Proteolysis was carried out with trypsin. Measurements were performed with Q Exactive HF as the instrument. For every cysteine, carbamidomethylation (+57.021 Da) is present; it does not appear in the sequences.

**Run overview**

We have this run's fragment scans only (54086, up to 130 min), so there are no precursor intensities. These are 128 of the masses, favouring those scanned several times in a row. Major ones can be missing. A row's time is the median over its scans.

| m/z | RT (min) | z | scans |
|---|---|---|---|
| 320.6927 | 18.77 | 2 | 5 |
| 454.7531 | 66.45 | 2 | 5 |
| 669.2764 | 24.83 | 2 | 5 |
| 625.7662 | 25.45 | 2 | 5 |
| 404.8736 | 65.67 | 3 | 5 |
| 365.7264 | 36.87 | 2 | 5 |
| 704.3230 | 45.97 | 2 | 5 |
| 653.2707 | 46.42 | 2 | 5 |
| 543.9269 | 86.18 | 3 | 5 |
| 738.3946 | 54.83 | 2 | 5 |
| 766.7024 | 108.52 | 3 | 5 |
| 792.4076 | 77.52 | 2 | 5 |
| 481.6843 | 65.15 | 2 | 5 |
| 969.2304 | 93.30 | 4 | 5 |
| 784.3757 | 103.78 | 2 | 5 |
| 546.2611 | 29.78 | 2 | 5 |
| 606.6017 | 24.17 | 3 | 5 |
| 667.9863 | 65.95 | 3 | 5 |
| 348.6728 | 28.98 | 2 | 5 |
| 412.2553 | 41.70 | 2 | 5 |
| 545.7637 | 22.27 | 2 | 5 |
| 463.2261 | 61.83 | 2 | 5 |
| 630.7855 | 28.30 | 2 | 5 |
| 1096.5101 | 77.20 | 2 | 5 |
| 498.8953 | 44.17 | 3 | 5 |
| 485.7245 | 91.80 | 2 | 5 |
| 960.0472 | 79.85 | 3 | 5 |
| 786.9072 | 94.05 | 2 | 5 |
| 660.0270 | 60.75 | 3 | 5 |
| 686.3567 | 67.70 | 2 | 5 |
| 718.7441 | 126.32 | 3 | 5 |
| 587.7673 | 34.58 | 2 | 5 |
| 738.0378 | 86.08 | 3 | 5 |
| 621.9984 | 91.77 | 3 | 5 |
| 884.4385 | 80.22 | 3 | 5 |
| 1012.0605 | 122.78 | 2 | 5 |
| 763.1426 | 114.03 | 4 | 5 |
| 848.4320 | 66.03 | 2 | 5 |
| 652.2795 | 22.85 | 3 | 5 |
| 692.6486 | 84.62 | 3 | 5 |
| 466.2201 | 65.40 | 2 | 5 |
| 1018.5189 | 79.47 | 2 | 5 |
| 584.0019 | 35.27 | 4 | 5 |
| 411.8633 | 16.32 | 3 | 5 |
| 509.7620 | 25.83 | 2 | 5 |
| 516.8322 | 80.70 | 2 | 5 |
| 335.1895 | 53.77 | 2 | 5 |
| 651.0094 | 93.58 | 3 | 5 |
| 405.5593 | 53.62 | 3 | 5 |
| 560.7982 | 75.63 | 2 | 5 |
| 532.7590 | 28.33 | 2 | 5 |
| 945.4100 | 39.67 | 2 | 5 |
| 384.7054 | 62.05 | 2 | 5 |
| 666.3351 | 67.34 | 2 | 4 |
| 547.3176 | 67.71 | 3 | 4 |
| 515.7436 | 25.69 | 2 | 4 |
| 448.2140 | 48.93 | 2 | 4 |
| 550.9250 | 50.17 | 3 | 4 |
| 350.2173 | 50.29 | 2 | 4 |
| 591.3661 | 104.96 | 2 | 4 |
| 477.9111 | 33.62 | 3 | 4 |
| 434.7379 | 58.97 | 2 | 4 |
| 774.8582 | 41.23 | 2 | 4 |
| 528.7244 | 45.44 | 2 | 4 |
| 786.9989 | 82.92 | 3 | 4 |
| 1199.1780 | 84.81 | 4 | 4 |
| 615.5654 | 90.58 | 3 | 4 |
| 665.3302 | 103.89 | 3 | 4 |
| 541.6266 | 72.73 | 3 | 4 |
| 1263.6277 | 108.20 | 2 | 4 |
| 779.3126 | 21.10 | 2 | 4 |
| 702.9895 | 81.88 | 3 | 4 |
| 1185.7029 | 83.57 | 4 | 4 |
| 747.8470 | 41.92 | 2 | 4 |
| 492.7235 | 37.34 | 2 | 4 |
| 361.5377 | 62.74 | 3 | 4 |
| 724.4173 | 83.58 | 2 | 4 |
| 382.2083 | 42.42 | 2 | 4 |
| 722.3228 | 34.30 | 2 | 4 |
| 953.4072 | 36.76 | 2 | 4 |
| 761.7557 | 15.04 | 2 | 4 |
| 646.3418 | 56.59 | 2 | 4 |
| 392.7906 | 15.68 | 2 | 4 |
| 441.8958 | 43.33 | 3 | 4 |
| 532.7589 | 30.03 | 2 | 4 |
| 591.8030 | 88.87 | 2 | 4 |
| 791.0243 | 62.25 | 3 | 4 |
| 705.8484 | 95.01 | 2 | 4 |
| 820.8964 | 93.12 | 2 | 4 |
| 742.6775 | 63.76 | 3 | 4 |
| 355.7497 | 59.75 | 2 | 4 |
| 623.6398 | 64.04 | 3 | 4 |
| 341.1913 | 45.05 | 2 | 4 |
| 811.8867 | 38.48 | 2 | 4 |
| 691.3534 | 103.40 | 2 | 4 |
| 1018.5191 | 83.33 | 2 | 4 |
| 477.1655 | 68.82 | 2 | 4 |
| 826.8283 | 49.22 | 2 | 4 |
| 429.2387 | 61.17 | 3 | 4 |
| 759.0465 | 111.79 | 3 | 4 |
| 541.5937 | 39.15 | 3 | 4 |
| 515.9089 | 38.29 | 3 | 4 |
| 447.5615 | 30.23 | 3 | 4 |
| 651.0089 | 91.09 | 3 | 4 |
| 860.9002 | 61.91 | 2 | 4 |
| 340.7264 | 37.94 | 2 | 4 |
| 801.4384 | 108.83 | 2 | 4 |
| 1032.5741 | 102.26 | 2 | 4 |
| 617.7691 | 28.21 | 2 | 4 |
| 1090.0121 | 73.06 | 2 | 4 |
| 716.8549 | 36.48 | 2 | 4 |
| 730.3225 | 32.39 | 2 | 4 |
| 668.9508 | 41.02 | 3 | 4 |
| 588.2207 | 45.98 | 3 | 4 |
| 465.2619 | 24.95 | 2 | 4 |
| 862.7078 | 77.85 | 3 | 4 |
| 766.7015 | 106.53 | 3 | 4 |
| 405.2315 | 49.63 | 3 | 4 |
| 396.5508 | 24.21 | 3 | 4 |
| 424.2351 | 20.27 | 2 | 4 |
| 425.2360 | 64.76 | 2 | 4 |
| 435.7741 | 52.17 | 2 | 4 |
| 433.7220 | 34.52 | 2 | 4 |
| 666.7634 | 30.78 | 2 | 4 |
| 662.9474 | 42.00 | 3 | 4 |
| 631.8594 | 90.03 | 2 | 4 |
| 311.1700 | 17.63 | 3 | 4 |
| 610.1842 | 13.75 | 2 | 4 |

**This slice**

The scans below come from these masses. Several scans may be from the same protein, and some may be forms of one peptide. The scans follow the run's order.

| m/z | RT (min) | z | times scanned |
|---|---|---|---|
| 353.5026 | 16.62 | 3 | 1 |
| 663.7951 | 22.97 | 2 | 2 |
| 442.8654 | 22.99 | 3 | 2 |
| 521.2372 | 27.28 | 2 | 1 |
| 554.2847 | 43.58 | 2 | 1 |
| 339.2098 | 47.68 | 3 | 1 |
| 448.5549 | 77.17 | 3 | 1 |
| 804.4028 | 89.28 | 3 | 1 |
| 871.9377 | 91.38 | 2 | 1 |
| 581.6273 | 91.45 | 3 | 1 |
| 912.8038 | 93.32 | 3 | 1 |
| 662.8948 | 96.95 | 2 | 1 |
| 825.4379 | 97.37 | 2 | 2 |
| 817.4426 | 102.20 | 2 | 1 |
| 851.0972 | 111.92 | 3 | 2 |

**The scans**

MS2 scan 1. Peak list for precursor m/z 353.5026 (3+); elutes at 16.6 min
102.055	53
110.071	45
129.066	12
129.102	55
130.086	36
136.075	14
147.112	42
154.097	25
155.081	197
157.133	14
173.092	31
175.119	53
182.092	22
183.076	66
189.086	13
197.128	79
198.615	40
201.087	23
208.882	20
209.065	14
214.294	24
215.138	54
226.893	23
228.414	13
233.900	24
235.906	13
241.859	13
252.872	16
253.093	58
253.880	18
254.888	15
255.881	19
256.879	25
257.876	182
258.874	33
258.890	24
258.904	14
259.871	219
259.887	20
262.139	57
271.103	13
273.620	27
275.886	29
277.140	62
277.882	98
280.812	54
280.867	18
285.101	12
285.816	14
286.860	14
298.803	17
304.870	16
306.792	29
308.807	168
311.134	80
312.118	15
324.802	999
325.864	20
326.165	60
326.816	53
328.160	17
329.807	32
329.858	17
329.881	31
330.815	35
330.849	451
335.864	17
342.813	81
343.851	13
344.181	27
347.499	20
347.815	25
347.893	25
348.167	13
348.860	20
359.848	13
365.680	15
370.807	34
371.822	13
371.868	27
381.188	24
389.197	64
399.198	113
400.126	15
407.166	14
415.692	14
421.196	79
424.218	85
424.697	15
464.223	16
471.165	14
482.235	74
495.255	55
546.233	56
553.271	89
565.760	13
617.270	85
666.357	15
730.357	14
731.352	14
Best match: QAEIAM[Oxidation]HDK [99%]
Peak assignments: 147.112: y_1; 262.139: y_2; 399.198: y_3; 546.233: y_4; 273.620: y_4^2; 617.270: y_5; 730.357: y_6; 365.680: y_6^2; 129.102: y_1-18; 130.086: y_1-17; 381.188: y_3-18; 482.235: y_4-64; 553.271: y_5-64; 666.357: y_6-64; 421.196: y_7-18^2; 182.092: b_2-18; 183.076: b_2-17; 311.134: b_3-18; 312.118: b_3-17; 424.218: b_4-18; 495.255: b_5-18; 347.499: prec-18^3; 102.055: imm E; 110.071: imm H

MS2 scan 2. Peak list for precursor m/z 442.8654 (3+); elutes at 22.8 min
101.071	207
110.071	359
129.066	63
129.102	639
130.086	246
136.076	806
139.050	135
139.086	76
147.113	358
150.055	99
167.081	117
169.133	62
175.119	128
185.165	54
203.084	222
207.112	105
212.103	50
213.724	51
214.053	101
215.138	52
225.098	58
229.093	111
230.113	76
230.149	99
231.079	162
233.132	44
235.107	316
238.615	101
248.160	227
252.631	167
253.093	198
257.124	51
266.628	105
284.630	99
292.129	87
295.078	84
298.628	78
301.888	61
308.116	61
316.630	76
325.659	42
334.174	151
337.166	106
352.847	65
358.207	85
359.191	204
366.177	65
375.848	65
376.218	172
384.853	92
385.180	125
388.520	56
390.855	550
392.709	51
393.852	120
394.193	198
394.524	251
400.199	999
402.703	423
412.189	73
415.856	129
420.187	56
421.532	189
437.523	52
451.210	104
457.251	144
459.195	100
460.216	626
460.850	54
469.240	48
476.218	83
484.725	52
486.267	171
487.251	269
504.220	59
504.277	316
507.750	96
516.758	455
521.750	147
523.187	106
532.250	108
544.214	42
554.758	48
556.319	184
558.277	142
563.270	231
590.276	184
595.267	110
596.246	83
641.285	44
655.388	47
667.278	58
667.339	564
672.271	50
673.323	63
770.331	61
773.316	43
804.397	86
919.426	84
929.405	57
Best match: M[Oxidation]M[Oxidation]LDHYQQTK [99%]
Peak assignments: 147.113: y_1; 248.160: y_2; 376.218: y_3; 504.277: y_4; 667.339: y_5; 334.174: y_5^2; 804.397: y_6; 402.703: y_6^2; 919.426: y_7; 460.216: y_7^2; 516.758: y_8^2; 590.276: y_9^2; 393.852: y_9^3; 295.078: b_2; 523.187: b_4; 129.102: y_1-18; 130.086: y_1-17; 230.149: y_2-18; 358.207: y_3-18; 359.191: y_3-17; 486.267: y_4-18; 487.251: y_4-17; 325.659: y_5-17^2; 394.193: y_6-17^2; 451.210: y_7-18^2; 507.750: y_8-18^2; 558.277: y_9-64^2; 231.079: b_2-64; 596.246: b_5-64; 421.532: prec-64^3; 212.103: internal QT-18; 225.098: internal DH-28; 230.113: internal QT; 253.093: internal DH; 257.124: internal QQ; 292.129: internal YQ; 366.177: internal LDH; 420.187: internal YQQ; 544.214: internal DHYQ; 101.071: imm Q; 110.071: imm H; 136.076: imm Y

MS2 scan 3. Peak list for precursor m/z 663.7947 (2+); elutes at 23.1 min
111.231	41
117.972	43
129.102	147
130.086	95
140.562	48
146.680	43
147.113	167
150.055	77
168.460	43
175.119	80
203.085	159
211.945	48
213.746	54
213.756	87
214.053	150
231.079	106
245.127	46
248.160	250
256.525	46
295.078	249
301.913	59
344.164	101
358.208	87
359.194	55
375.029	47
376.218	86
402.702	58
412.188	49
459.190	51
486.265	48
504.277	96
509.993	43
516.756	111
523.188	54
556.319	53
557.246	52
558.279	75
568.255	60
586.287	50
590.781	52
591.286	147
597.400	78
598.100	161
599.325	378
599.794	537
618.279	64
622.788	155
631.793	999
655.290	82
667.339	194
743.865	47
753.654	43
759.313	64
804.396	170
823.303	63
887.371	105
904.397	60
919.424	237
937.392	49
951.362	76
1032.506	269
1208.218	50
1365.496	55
Same neutral mass as scan 2, at another charge and at about the same time. Recurring here: scan 2's y_2, y_3, y_4, y_5, y_6, y_6^2, y_7 and y_8^2.
Best match: M[Oxidation]M[Oxidation]LDHYQQTK [99%]
Peak assignments: 147.113: y_1; 248.160: y_2; 376.218: y_3; 504.277: y_4; 667.339: y_5; 804.396: y_6; 402.702: y_6^2; 919.424: y_7; 1032.506: y_8; 516.756: y_8^2; 295.078: b_2; 523.188: b_4; 823.303: b_6; 951.362: b_7; 129.102: y_1-18; 130.086: y_1-17; 358.208: y_3-18; 359.194: y_3-17; 486.265: y_4-18; 231.079: b_2-64; 344.164: b_3-64; 459.190: b_4-64; 759.313: b_6-64; 887.371: b_7-64; 631.793: prec-64^2; 557.246: internal HYQQ

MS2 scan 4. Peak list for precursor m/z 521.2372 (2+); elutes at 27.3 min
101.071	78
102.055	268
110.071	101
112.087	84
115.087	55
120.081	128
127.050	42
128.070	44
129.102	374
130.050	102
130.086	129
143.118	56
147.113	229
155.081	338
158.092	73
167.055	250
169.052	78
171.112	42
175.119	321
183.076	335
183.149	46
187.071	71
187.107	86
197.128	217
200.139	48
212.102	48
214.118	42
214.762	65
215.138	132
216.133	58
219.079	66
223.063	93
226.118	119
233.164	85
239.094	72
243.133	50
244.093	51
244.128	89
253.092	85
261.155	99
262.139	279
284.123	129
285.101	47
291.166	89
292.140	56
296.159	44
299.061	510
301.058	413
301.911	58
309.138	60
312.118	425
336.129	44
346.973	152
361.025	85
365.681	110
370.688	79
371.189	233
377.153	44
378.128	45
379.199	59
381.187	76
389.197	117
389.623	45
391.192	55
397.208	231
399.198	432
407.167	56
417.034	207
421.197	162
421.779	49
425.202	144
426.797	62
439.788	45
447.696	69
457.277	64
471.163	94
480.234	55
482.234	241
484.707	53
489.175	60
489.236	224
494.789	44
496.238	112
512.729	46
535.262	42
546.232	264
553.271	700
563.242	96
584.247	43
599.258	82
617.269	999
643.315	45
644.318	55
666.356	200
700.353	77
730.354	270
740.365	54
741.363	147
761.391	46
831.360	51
Compared with scan 1, this peptide measures about 17.03 Da lighter. Recurring here: scan 1's y_1, y_2, y_3, y_4, y_5, y_6 and y_6^2.
Best match: [Gln->pyro-Glu]-QAEIAM[Oxidation]HDK [99%]
Peak assignments: 147.113: y_1; 262.139: y_2; 399.198: y_3; 546.232: y_4; 617.269: y_5; 309.138: y_5^2; 730.354: y_6; 365.681: y_6^2; 183.076: b_2; 312.118: b_3; 425.202: b_4; 496.238: b_5; 129.102: y_1-18; 130.086: y_1-17; 244.128: y_2-18; 381.187: y_3-18; 482.234: y_4-64; 553.271: y_5-64; 599.258: y_5-18; 666.356: y_6-64; 421.197: y_7-18^2; 831.360: b_8-64; 155.081: a_2; 284.123: a_3; 397.208: a_4; 489.236: prec-64^2; 471.163: internal AM[Oxidation]HD; 101.071: imm Q; 102.055: imm E; 110.071: imm H

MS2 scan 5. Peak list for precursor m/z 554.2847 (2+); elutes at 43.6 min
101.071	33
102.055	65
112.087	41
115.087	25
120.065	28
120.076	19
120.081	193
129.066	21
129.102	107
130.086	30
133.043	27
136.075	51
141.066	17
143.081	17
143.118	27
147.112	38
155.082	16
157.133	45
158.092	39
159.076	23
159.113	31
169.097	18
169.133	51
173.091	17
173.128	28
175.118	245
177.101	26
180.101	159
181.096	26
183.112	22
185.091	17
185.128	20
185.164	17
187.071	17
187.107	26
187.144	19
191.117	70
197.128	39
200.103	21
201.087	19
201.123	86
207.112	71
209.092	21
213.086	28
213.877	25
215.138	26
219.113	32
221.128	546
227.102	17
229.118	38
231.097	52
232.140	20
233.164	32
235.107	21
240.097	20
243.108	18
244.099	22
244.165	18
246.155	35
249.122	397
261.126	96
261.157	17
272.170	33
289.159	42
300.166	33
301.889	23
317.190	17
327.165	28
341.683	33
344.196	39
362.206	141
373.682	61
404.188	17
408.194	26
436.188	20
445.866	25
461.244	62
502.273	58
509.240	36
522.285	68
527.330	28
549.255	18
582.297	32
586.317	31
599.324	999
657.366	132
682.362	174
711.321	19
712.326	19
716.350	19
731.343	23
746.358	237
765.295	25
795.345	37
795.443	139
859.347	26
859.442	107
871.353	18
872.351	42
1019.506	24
Best match: TFIM[Oxidation]PGQAAR [99%]
Peak assignments: 175.118: y_1; 246.155: y_2; 317.190: y_3; 502.273: y_5; 599.324: y_6; 300.166: y_6^2; 746.358: y_7; 373.682: y_7^2; 859.442: y_8; 249.122: b_2; 362.206: b_3; 509.240: b_4; 158.092: y_1-17; 582.297: y_6-17; 682.362: y_7-64; 341.683: y_7-64^2; 795.443: y_8-64; 344.196: b_3-18; 221.128: a_2; 522.285: prec-64^2; 115.087: internal AA-28; 143.081: internal AA; 155.082: internal PG; 200.103: internal QA; 233.164: internal FI-28; 261.126: internal IM[Oxidation]; 261.157: internal FI; 408.194: internal FIM[Oxidation]; 101.071: imm Q; 112.087: imm R-17; 120.081: imm F

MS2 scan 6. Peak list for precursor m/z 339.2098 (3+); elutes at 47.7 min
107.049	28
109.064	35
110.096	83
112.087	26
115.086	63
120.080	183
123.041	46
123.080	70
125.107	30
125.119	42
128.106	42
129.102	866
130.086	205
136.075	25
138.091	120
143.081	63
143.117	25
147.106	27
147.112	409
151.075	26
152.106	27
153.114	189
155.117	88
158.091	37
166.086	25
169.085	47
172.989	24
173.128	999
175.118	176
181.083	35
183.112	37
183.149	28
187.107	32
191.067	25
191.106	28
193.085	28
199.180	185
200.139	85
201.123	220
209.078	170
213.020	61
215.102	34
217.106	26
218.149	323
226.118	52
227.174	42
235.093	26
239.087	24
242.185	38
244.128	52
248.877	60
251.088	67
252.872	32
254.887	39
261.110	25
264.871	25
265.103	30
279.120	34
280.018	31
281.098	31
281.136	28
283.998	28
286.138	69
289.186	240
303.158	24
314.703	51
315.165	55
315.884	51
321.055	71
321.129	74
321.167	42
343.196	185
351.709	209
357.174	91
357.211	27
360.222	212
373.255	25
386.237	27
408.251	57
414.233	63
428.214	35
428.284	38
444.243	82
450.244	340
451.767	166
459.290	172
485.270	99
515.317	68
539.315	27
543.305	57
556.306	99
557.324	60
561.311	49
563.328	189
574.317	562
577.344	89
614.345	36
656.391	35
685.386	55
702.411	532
Best match: LSIKDVAAAK [99%]
Peak assignments: 147.112: y_1; 218.149: y_2; 289.186: y_3; 360.222: y_4; 459.290: y_5; 574.317: y_6; 702.411: y_7; 351.709: y_7^2; 408.251: y_8^2; 451.767: y_9^2; 201.123: b_2; 557.324: b_5; 656.391: b_6; 129.102: y_1-18; 130.086: y_1-17; 200.139: y_2-18; 343.196: y_4-17; 556.306: y_6-18; 685.386: y_7-17; 183.112: b_2-18; 539.315: b_5-18; 173.128: a_2; 115.086: internal AA-28; 143.081: internal AA; 187.107: internal DV-28; 215.102: internal DV; 242.185: internal IK; 244.128: internal KD; 286.138: internal DVA; 357.174: internal DVAA; 357.211: internal IKD; 414.233: internal KDVA; 444.243: internal SIKD

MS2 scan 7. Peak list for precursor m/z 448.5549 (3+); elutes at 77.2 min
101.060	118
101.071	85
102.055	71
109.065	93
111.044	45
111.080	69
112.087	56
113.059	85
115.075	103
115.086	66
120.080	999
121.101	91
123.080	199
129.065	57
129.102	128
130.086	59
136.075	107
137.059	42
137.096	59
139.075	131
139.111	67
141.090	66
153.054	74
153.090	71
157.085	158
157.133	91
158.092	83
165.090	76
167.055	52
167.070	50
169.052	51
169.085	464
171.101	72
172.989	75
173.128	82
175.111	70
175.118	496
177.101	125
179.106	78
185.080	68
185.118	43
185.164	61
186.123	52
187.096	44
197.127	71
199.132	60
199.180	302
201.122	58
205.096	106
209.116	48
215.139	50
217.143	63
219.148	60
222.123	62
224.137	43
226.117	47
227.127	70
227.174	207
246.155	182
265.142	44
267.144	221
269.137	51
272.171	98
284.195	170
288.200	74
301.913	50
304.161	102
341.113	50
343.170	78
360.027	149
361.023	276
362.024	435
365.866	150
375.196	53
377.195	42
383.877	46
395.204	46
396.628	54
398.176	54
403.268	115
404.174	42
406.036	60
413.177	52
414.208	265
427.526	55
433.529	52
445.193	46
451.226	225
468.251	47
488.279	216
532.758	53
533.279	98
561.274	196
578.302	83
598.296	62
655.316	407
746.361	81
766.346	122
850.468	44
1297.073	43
Best match: ARDAFQGFFER [99%]
Peak assignments: 175.118: y_1; 304.161: y_2; 451.226: y_3; 226.117: y_3^2; 598.296: y_4; 655.316: y_5; 343.170: b_3; 414.208: b_4; 561.274: b_5; 746.361: b_7; 158.092: y_1-17; 766.346: y_6-17; 533.279: a_5; 101.071: imm Q; 102.055: imm E; 112.087: imm R-17; 120.080: imm F

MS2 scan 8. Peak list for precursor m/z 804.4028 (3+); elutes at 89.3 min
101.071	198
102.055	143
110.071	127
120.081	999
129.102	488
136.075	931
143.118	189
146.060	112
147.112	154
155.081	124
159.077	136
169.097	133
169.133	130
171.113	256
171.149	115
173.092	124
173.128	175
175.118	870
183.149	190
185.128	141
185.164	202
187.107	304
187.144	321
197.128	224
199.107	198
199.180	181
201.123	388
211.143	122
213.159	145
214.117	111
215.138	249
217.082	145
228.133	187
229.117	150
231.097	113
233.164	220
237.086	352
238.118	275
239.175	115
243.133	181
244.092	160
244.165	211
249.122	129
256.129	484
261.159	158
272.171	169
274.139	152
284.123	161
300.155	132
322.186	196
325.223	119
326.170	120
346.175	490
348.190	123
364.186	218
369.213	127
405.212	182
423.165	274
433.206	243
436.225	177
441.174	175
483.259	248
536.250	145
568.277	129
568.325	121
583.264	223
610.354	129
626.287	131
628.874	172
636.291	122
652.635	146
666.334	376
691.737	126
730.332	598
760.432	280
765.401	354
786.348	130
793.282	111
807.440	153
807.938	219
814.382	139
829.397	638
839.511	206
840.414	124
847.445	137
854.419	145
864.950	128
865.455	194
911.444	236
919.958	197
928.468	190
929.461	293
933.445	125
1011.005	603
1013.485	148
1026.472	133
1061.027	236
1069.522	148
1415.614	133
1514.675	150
Best match: ATTIGEPVKVEDGDAVVFM[Oxidation]NFR [99%]
Peak assignments: 175.118: y_1; 322.186: y_2; 436.225: y_3; 583.264: y_4; 730.332: y_5; 829.397: y_6; 928.468: y_7; 1415.614: y_12; 1514.675: y_13; 919.958: y_16^2; 1069.522: y_19^2; 173.092: b_2; 274.139: b_3; 666.334: y_5-64; 765.401: y_6-64; 911.444: y_7-17; 1061.027: y_19-17^2; 155.081: b_2-18; 256.129: b_3-18; 369.213: b_4-18; 244.092: internal GDA; 284.123: internal GEP; 300.155: internal IGE; 325.223: internal PVK; 326.170: internal EPV; 102.055: imm E; 120.081: imm F

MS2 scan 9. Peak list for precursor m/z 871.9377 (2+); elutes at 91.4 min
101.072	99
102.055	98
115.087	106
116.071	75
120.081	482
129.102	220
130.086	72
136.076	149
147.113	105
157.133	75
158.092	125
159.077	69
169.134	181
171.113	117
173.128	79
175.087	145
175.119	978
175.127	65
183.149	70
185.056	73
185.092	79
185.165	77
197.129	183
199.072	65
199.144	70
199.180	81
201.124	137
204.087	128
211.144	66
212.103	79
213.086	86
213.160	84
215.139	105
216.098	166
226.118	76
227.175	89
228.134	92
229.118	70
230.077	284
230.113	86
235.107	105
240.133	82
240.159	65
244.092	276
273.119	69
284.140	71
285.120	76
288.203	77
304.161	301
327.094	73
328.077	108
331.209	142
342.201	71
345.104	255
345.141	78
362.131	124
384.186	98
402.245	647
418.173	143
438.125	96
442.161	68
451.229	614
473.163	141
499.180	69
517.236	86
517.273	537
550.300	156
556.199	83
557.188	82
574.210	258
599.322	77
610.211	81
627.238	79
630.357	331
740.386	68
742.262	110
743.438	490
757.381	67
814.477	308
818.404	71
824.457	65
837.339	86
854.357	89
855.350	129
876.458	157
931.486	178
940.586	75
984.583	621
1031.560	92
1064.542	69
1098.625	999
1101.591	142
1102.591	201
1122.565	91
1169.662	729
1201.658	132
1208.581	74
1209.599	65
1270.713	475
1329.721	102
Best match: DNDQTANLGALIDAGVR [99%]
Peak assignments: 175.119: y_1; 331.209: y_3; 402.245: y_4; 517.273: y_5; 630.357: y_6; 743.438: y_7; 814.477: y_8; 984.583: y_10; 1098.625: y_11; 1169.662: y_12; 1270.713: y_13; 230.077: b_2; 345.104: b_3; 473.163: b_4; 574.210: b_5; 158.092: y_1-17; 327.094: b_3-18; 328.077: b_3-17; 556.199: b_5-18; 557.188: b_5-17; 627.238: b_6-18; 742.262: b_7-17; 854.357: b_8-18; 855.350: b_8-17; 1208.581: b_12-18; 171.113: internal LG; 199.180: internal LI-28; 201.124: internal ID-28; 212.103: internal QT-18; 216.098: internal DQ-28; 227.175: internal LI; 228.134: internal NL; 229.118: internal ID; 230.113: internal QT; 244.092: internal DQ; 342.201: internal LID; 345.141: internal DQT; 101.072: imm Q

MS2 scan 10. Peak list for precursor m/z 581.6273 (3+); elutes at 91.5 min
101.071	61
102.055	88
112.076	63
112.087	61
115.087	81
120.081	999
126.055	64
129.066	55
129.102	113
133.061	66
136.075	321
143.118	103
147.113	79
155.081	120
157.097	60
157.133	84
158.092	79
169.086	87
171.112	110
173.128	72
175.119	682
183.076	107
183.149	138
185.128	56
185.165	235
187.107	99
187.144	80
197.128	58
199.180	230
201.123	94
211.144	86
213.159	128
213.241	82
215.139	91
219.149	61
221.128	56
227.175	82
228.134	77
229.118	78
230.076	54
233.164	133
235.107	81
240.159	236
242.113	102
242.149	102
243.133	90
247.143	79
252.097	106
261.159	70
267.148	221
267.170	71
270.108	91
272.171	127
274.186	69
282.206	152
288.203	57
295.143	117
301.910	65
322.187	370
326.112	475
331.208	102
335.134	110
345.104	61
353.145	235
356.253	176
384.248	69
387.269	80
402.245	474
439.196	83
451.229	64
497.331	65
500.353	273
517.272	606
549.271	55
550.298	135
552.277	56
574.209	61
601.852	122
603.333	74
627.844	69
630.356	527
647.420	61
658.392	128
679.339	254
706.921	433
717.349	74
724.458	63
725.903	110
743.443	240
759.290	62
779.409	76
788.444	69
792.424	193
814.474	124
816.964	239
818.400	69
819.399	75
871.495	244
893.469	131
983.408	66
Same neutral mass as scan 9, at another charge and at about the same time. Shared peaks include that scan's b_5, y_1, y_3, y_4, y_5, y_6, y_7 and y_8.
Best match: DNDQTANLGALIDAGVR [99%]
Peak assignments: 175.119: y_1; 274.186: y_2; 331.208: y_3; 402.245: y_4; 517.272: y_5; 630.356: y_6; 743.443: y_7; 814.474: y_8; 871.495: y_9; 230.076: b_2; 345.104: b_3; 574.209: b_5; 759.290: b_7; 158.092: y_1-17; 983.408: b_10-17; 228.134: internal AGV; 242.149: internal LGA; 101.071: imm Q; 112.087: imm R-17

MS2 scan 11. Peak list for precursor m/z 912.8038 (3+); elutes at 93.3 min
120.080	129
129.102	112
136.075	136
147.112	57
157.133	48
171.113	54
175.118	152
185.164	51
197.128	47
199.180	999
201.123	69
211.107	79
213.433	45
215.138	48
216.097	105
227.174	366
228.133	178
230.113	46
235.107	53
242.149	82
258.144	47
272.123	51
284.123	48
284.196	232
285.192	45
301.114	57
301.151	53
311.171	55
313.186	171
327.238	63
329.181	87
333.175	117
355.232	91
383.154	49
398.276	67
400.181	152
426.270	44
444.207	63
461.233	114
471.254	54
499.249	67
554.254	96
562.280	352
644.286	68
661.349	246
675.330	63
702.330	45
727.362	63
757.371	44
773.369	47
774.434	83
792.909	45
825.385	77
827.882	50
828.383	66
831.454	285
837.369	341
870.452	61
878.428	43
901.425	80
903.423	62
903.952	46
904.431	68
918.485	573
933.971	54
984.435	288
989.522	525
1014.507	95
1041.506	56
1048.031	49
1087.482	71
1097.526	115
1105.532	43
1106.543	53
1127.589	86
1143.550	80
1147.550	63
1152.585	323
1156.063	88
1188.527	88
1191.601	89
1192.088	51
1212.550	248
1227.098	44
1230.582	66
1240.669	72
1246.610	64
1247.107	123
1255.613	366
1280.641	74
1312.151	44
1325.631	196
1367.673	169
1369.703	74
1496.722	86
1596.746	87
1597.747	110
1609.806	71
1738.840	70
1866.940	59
Best match: IIGAATDEVKEIESQYASGLVTQGEK [99%]
Peak assignments: 147.112: y_1; 333.175: y_3; 461.233: y_4; 562.280: y_5; 661.349: y_6; 774.434: y_7; 831.454: y_8; 918.485: y_9; 989.522: y_10; 1152.585: y_11; 1280.641: y_12; 1367.673: y_13; 1496.722: y_14; 1609.806: y_15; 1738.840: y_16; 1866.940: y_17; 933.971: y_17^2; 1048.031: y_19^2; 1105.532: y_20^2; 1156.063: y_21^2; 1227.098: y_23^2; 1255.613: y_24^2; 1312.151: y_25^2; 227.174: b_2; 284.196: b_3; 355.232: b_4; 426.270: b_5; 870.452: b_9; 1127.589: b_11; 1240.669: b_12; 1369.703: b_13; 792.909: b_15^2; 129.102: y_1-18; 258.144: y_2-18; 444.207: y_4-17; 675.330: y_13-18^2; 1147.550: y_21-17^2; 1246.610: y_24-18^2; 1247.107: y_24-17^2; 199.180: a_2; 327.238: a_4; 398.276: a_5; 171.113: internal IG; 201.123: internal VT; 216.097: internal SQ; 230.113: internal TQ; 235.107: internal YA; 242.149: internal IGA; 301.151: internal GAAT; 311.171: internal VTQ-18; 313.186: internal IGAA; 329.181: internal VTQ; 136.075: imm Y

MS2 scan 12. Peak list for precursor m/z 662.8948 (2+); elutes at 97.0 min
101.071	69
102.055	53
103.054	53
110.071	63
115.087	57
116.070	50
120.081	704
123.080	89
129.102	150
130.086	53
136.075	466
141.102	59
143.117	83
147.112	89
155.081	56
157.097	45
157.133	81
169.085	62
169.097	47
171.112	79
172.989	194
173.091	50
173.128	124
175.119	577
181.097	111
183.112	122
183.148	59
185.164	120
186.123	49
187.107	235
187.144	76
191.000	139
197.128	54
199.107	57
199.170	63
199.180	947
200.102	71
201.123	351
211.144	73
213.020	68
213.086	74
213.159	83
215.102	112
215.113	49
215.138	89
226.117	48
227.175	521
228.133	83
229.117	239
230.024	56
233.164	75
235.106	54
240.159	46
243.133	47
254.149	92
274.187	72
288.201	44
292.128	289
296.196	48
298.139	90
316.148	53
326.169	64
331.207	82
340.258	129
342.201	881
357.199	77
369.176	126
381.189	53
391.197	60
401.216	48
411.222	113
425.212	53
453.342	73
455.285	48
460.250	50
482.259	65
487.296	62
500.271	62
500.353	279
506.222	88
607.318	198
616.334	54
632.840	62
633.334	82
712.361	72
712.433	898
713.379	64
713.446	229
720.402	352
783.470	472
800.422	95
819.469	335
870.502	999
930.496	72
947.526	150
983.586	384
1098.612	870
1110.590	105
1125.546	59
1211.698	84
Best match: LLDLSAPDIIVR [99%]
Peak assignments: 175.119: y_1; 274.187: y_2; 500.353: y_4; 712.433: y_6; 783.470: y_7; 870.502: y_8; 983.586: y_9; 1098.612: y_10; 1211.698: y_11; 227.175: b_2; 342.201: b_3; 455.285: b_4; 199.180: a_2; 141.102: internal AP-28; 169.097: internal AP; 173.128: internal LS-28; 183.112: internal LS-18; 185.164: internal IV-28; 201.123: internal LS; 213.086: internal PD; 213.159: internal IV; 229.117: internal LD; 298.139: internal DLS-18; 316.148: internal DLS; 326.169: internal PDI

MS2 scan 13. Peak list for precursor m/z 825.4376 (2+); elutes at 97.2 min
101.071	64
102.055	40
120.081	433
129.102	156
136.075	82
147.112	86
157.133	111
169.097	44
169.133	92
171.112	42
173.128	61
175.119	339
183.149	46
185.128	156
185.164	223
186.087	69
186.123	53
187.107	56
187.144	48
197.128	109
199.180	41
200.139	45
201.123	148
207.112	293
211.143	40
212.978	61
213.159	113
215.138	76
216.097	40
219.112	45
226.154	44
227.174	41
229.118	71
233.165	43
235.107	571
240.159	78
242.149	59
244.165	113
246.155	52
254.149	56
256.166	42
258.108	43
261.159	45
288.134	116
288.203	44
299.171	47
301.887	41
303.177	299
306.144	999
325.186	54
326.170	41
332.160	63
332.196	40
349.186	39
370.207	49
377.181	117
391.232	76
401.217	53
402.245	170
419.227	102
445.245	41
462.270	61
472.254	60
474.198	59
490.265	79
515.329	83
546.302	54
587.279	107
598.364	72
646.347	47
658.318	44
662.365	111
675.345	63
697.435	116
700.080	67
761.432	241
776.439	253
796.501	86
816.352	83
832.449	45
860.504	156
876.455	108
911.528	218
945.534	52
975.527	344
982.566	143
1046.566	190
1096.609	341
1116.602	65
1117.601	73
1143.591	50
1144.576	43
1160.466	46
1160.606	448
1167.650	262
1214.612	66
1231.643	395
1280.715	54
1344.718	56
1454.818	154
Best match: SFALANADVVM[Oxidation]LVGAR [99%]
Peak assignments: 175.119: y_1; 246.155: y_2; 303.177: y_3; 402.245: y_4; 515.329: y_5; 662.365: y_6; 761.432: y_7; 860.504: y_8; 975.527: y_9; 1046.566: y_10; 1160.606: y_11; 1231.643: y_12; 1344.718: y_13; 235.107: b_2; 306.144: b_3; 419.227: b_4; 490.265: b_5; 675.345: b_7; 598.364: y_6-64; 697.435: y_7-64; 796.501: y_8-64; 911.528: y_9-64; 982.566: y_10-64; 1096.609: y_11-64; 1167.650: y_12-64; 1214.612: y_12-17; 288.134: b_3-18; 401.217: b_4-18; 472.254: b_5-18; 587.279: b_6-17; 658.318: b_7-17; 207.112: a_2; 391.232: a_4; 462.270: a_5; 157.133: internal AL-28; 185.128: internal AL; 185.164: internal LV-28; 186.087: internal AN; 213.159: internal LV; 219.112: internal FA; 256.166: internal ALA; 299.171: internal LAN; 332.196: internal FAL; 370.207: internal ALAN; 120.081: imm F

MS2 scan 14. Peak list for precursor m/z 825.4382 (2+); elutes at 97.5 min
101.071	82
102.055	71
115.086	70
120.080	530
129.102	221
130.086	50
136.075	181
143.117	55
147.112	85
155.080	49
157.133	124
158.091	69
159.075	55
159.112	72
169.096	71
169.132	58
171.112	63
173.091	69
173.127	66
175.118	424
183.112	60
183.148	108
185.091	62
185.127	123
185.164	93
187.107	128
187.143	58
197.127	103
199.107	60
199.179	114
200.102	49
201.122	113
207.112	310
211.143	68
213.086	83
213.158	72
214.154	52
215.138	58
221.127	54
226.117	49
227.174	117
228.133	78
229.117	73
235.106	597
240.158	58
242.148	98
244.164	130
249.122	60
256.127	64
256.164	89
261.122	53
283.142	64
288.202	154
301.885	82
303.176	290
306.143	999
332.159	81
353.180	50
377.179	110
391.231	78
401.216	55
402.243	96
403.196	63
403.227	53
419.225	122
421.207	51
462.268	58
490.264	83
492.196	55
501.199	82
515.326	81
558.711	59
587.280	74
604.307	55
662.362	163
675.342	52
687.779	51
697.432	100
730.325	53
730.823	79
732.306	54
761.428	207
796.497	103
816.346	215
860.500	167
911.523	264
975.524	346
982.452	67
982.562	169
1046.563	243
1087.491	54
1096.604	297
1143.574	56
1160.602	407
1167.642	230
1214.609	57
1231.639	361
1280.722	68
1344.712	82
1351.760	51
Same precursor as scan 13 and at about the same time. Shared peaks include scan 13's y_6, y_7, y_8, y_9, y_10, y_11, y_12 and y_13.
Best match: SFALANADVVM[Oxidation]LVGAR [99%]
Peak assignments: 175.118: y_1; 303.176: y_3; 402.243: y_4; 515.326: y_5; 662.362: y_6; 761.428: y_7; 860.500: y_8; 975.524: y_9; 1046.563: y_10; 1160.602: y_11; 1231.639: y_12; 1344.712: y_13; 235.106: b_2; 306.143: b_3; 419.225: b_4; 490.264: b_5; 604.307: b_6; 675.342: b_7; 158.091: y_1-17; 697.432: y_7-64; 796.497: y_8-64; 911.523: y_9-64; 982.562: y_10-64; 1096.604: y_11-64; 1143.574: y_11-17; 1167.642: y_12-64; 1214.609: y_12-17; 1280.722: y_13-64; 1351.760: y_14-64; 401.216: b_4-18; 587.280: b_6-17; 207.112: a_2; 391.231: a_4; 462.268: a_5; 157.133: internal AL-28; 185.127: internal AL; 185.164: internal LV-28; 213.158: internal LV; 228.133: internal VGA; 256.164: internal ALA; 120.080: imm F

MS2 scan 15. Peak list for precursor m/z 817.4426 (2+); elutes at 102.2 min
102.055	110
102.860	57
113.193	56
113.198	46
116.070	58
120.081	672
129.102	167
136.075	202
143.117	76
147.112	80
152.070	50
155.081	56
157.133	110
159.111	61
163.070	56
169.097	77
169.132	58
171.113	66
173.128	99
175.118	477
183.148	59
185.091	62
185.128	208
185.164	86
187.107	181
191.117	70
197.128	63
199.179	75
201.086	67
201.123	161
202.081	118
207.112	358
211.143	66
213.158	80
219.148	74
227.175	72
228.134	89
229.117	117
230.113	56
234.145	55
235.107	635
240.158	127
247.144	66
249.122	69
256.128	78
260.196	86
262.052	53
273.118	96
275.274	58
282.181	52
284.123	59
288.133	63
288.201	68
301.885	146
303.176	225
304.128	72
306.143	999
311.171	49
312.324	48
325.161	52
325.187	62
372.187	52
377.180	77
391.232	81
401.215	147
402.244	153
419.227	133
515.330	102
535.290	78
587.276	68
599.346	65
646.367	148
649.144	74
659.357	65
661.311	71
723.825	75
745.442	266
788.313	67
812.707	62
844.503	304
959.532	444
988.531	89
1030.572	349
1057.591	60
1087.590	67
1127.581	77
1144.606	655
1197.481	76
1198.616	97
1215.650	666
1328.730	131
Compared with scan 13, the neutral mass is about 15.99 Da lighter. The peaks in common include scan 13's b_2, b_3, b_4, y_1, y_3, y_4 and y_5. Moved by the same mass: scan 13's y_6 to 646.367, y_7 to 745.442, y_8 to 844.503, y_9 to 959.532, y_10 to 1030.572.
Best match: SFALANADVVMLVGAR [99%]
Peak assignments: 175.118: y_1; 303.176: y_3; 402.244: y_4; 515.330: y_5; 646.367: y_6; 745.442: y_7; 844.503: y_8; 959.532: y_9; 1030.572: y_10; 1144.606: y_11; 1215.650: y_12; 1328.730: y_13; 235.107: b_2; 306.143: b_3; 419.227: b_4; 1127.581: y_11-17; 1198.616: y_12-17; 288.133: b_3-18; 401.215: b_4-18; 587.276: b_6-17; 207.112: a_2; 391.232: a_4; 157.133: internal AL-28; 185.128: internal AL; 185.164: internal LV-28; 213.158: internal LV; 228.134: internal VGA; 120.081: imm F

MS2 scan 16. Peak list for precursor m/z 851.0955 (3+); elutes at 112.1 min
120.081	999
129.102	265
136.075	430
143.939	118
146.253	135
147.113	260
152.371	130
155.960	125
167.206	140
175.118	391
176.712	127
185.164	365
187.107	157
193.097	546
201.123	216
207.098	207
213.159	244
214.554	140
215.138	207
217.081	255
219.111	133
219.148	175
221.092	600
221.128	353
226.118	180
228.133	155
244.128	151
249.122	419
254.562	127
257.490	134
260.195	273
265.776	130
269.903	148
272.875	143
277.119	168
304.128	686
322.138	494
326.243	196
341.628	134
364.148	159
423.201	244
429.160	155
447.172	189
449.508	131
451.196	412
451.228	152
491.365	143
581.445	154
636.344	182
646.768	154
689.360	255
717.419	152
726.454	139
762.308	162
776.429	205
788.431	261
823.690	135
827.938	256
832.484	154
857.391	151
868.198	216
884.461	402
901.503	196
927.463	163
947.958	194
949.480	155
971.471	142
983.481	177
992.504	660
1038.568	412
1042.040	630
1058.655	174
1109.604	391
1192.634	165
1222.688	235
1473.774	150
Best match: GYTFVSETDTEVIAHLVNWELK [99%]
Peak assignments: 147.113: y_1; 260.195: y_2; 689.360: y_5; 788.431: y_6; 901.503: y_7; 1038.568: y_8; 1109.604: y_9; 1222.688: y_10; 776.429: y_13^2; 884.461: y_15^2; 992.504: y_17^2; 1042.040: y_18^2; 221.092: b_2; 322.138: b_3; 129.102: y_1-18; 304.128: b_3-18; 451.196: b_4-18; 193.097: a_2; 185.164: internal VI-28; 187.107: internal VS; 213.159: internal VI; 217.081: internal SE; 221.128: internal TF-28; 249.122: internal TF; 447.172: internal ETDT; 120.081: imm F; 136.075: imm Y

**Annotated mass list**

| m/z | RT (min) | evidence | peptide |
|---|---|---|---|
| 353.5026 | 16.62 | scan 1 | QAEIAM[Oxidation]HDK |
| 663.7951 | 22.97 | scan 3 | M[Oxidation]M[Oxidation]LDHYQQTK |
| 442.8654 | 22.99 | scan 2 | M[Oxidation]M[Oxidation]LDHYQQTK |
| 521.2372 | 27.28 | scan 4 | [Gln->pyro-Glu]-QAEIAM[Oxidation]HDK |
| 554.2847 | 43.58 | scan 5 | TFIM[Oxidation]PGQAAR |
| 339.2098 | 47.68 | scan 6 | LSIKDVAAAK |
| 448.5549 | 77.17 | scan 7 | ARDAFQGFFER |
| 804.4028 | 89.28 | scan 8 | ATTIGEPVKVEDGDAVVFM[Oxidation]NFR |
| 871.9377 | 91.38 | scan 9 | DNDQTANLGALIDAGVR |
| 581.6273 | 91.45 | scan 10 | DNDQTANLGALIDAGVR |
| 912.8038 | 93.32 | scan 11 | IIGAATDEVKEIESQYASGLVTQGEK |
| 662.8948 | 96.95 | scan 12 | LLDLSAPDIIVR |
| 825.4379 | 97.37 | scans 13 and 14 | SFALANADVVM[Oxidation]LVGAR |
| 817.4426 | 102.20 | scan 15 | SFALANADVVMLVGAR |
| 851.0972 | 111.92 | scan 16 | GYTFVSETDTEVIAHLVNWELK |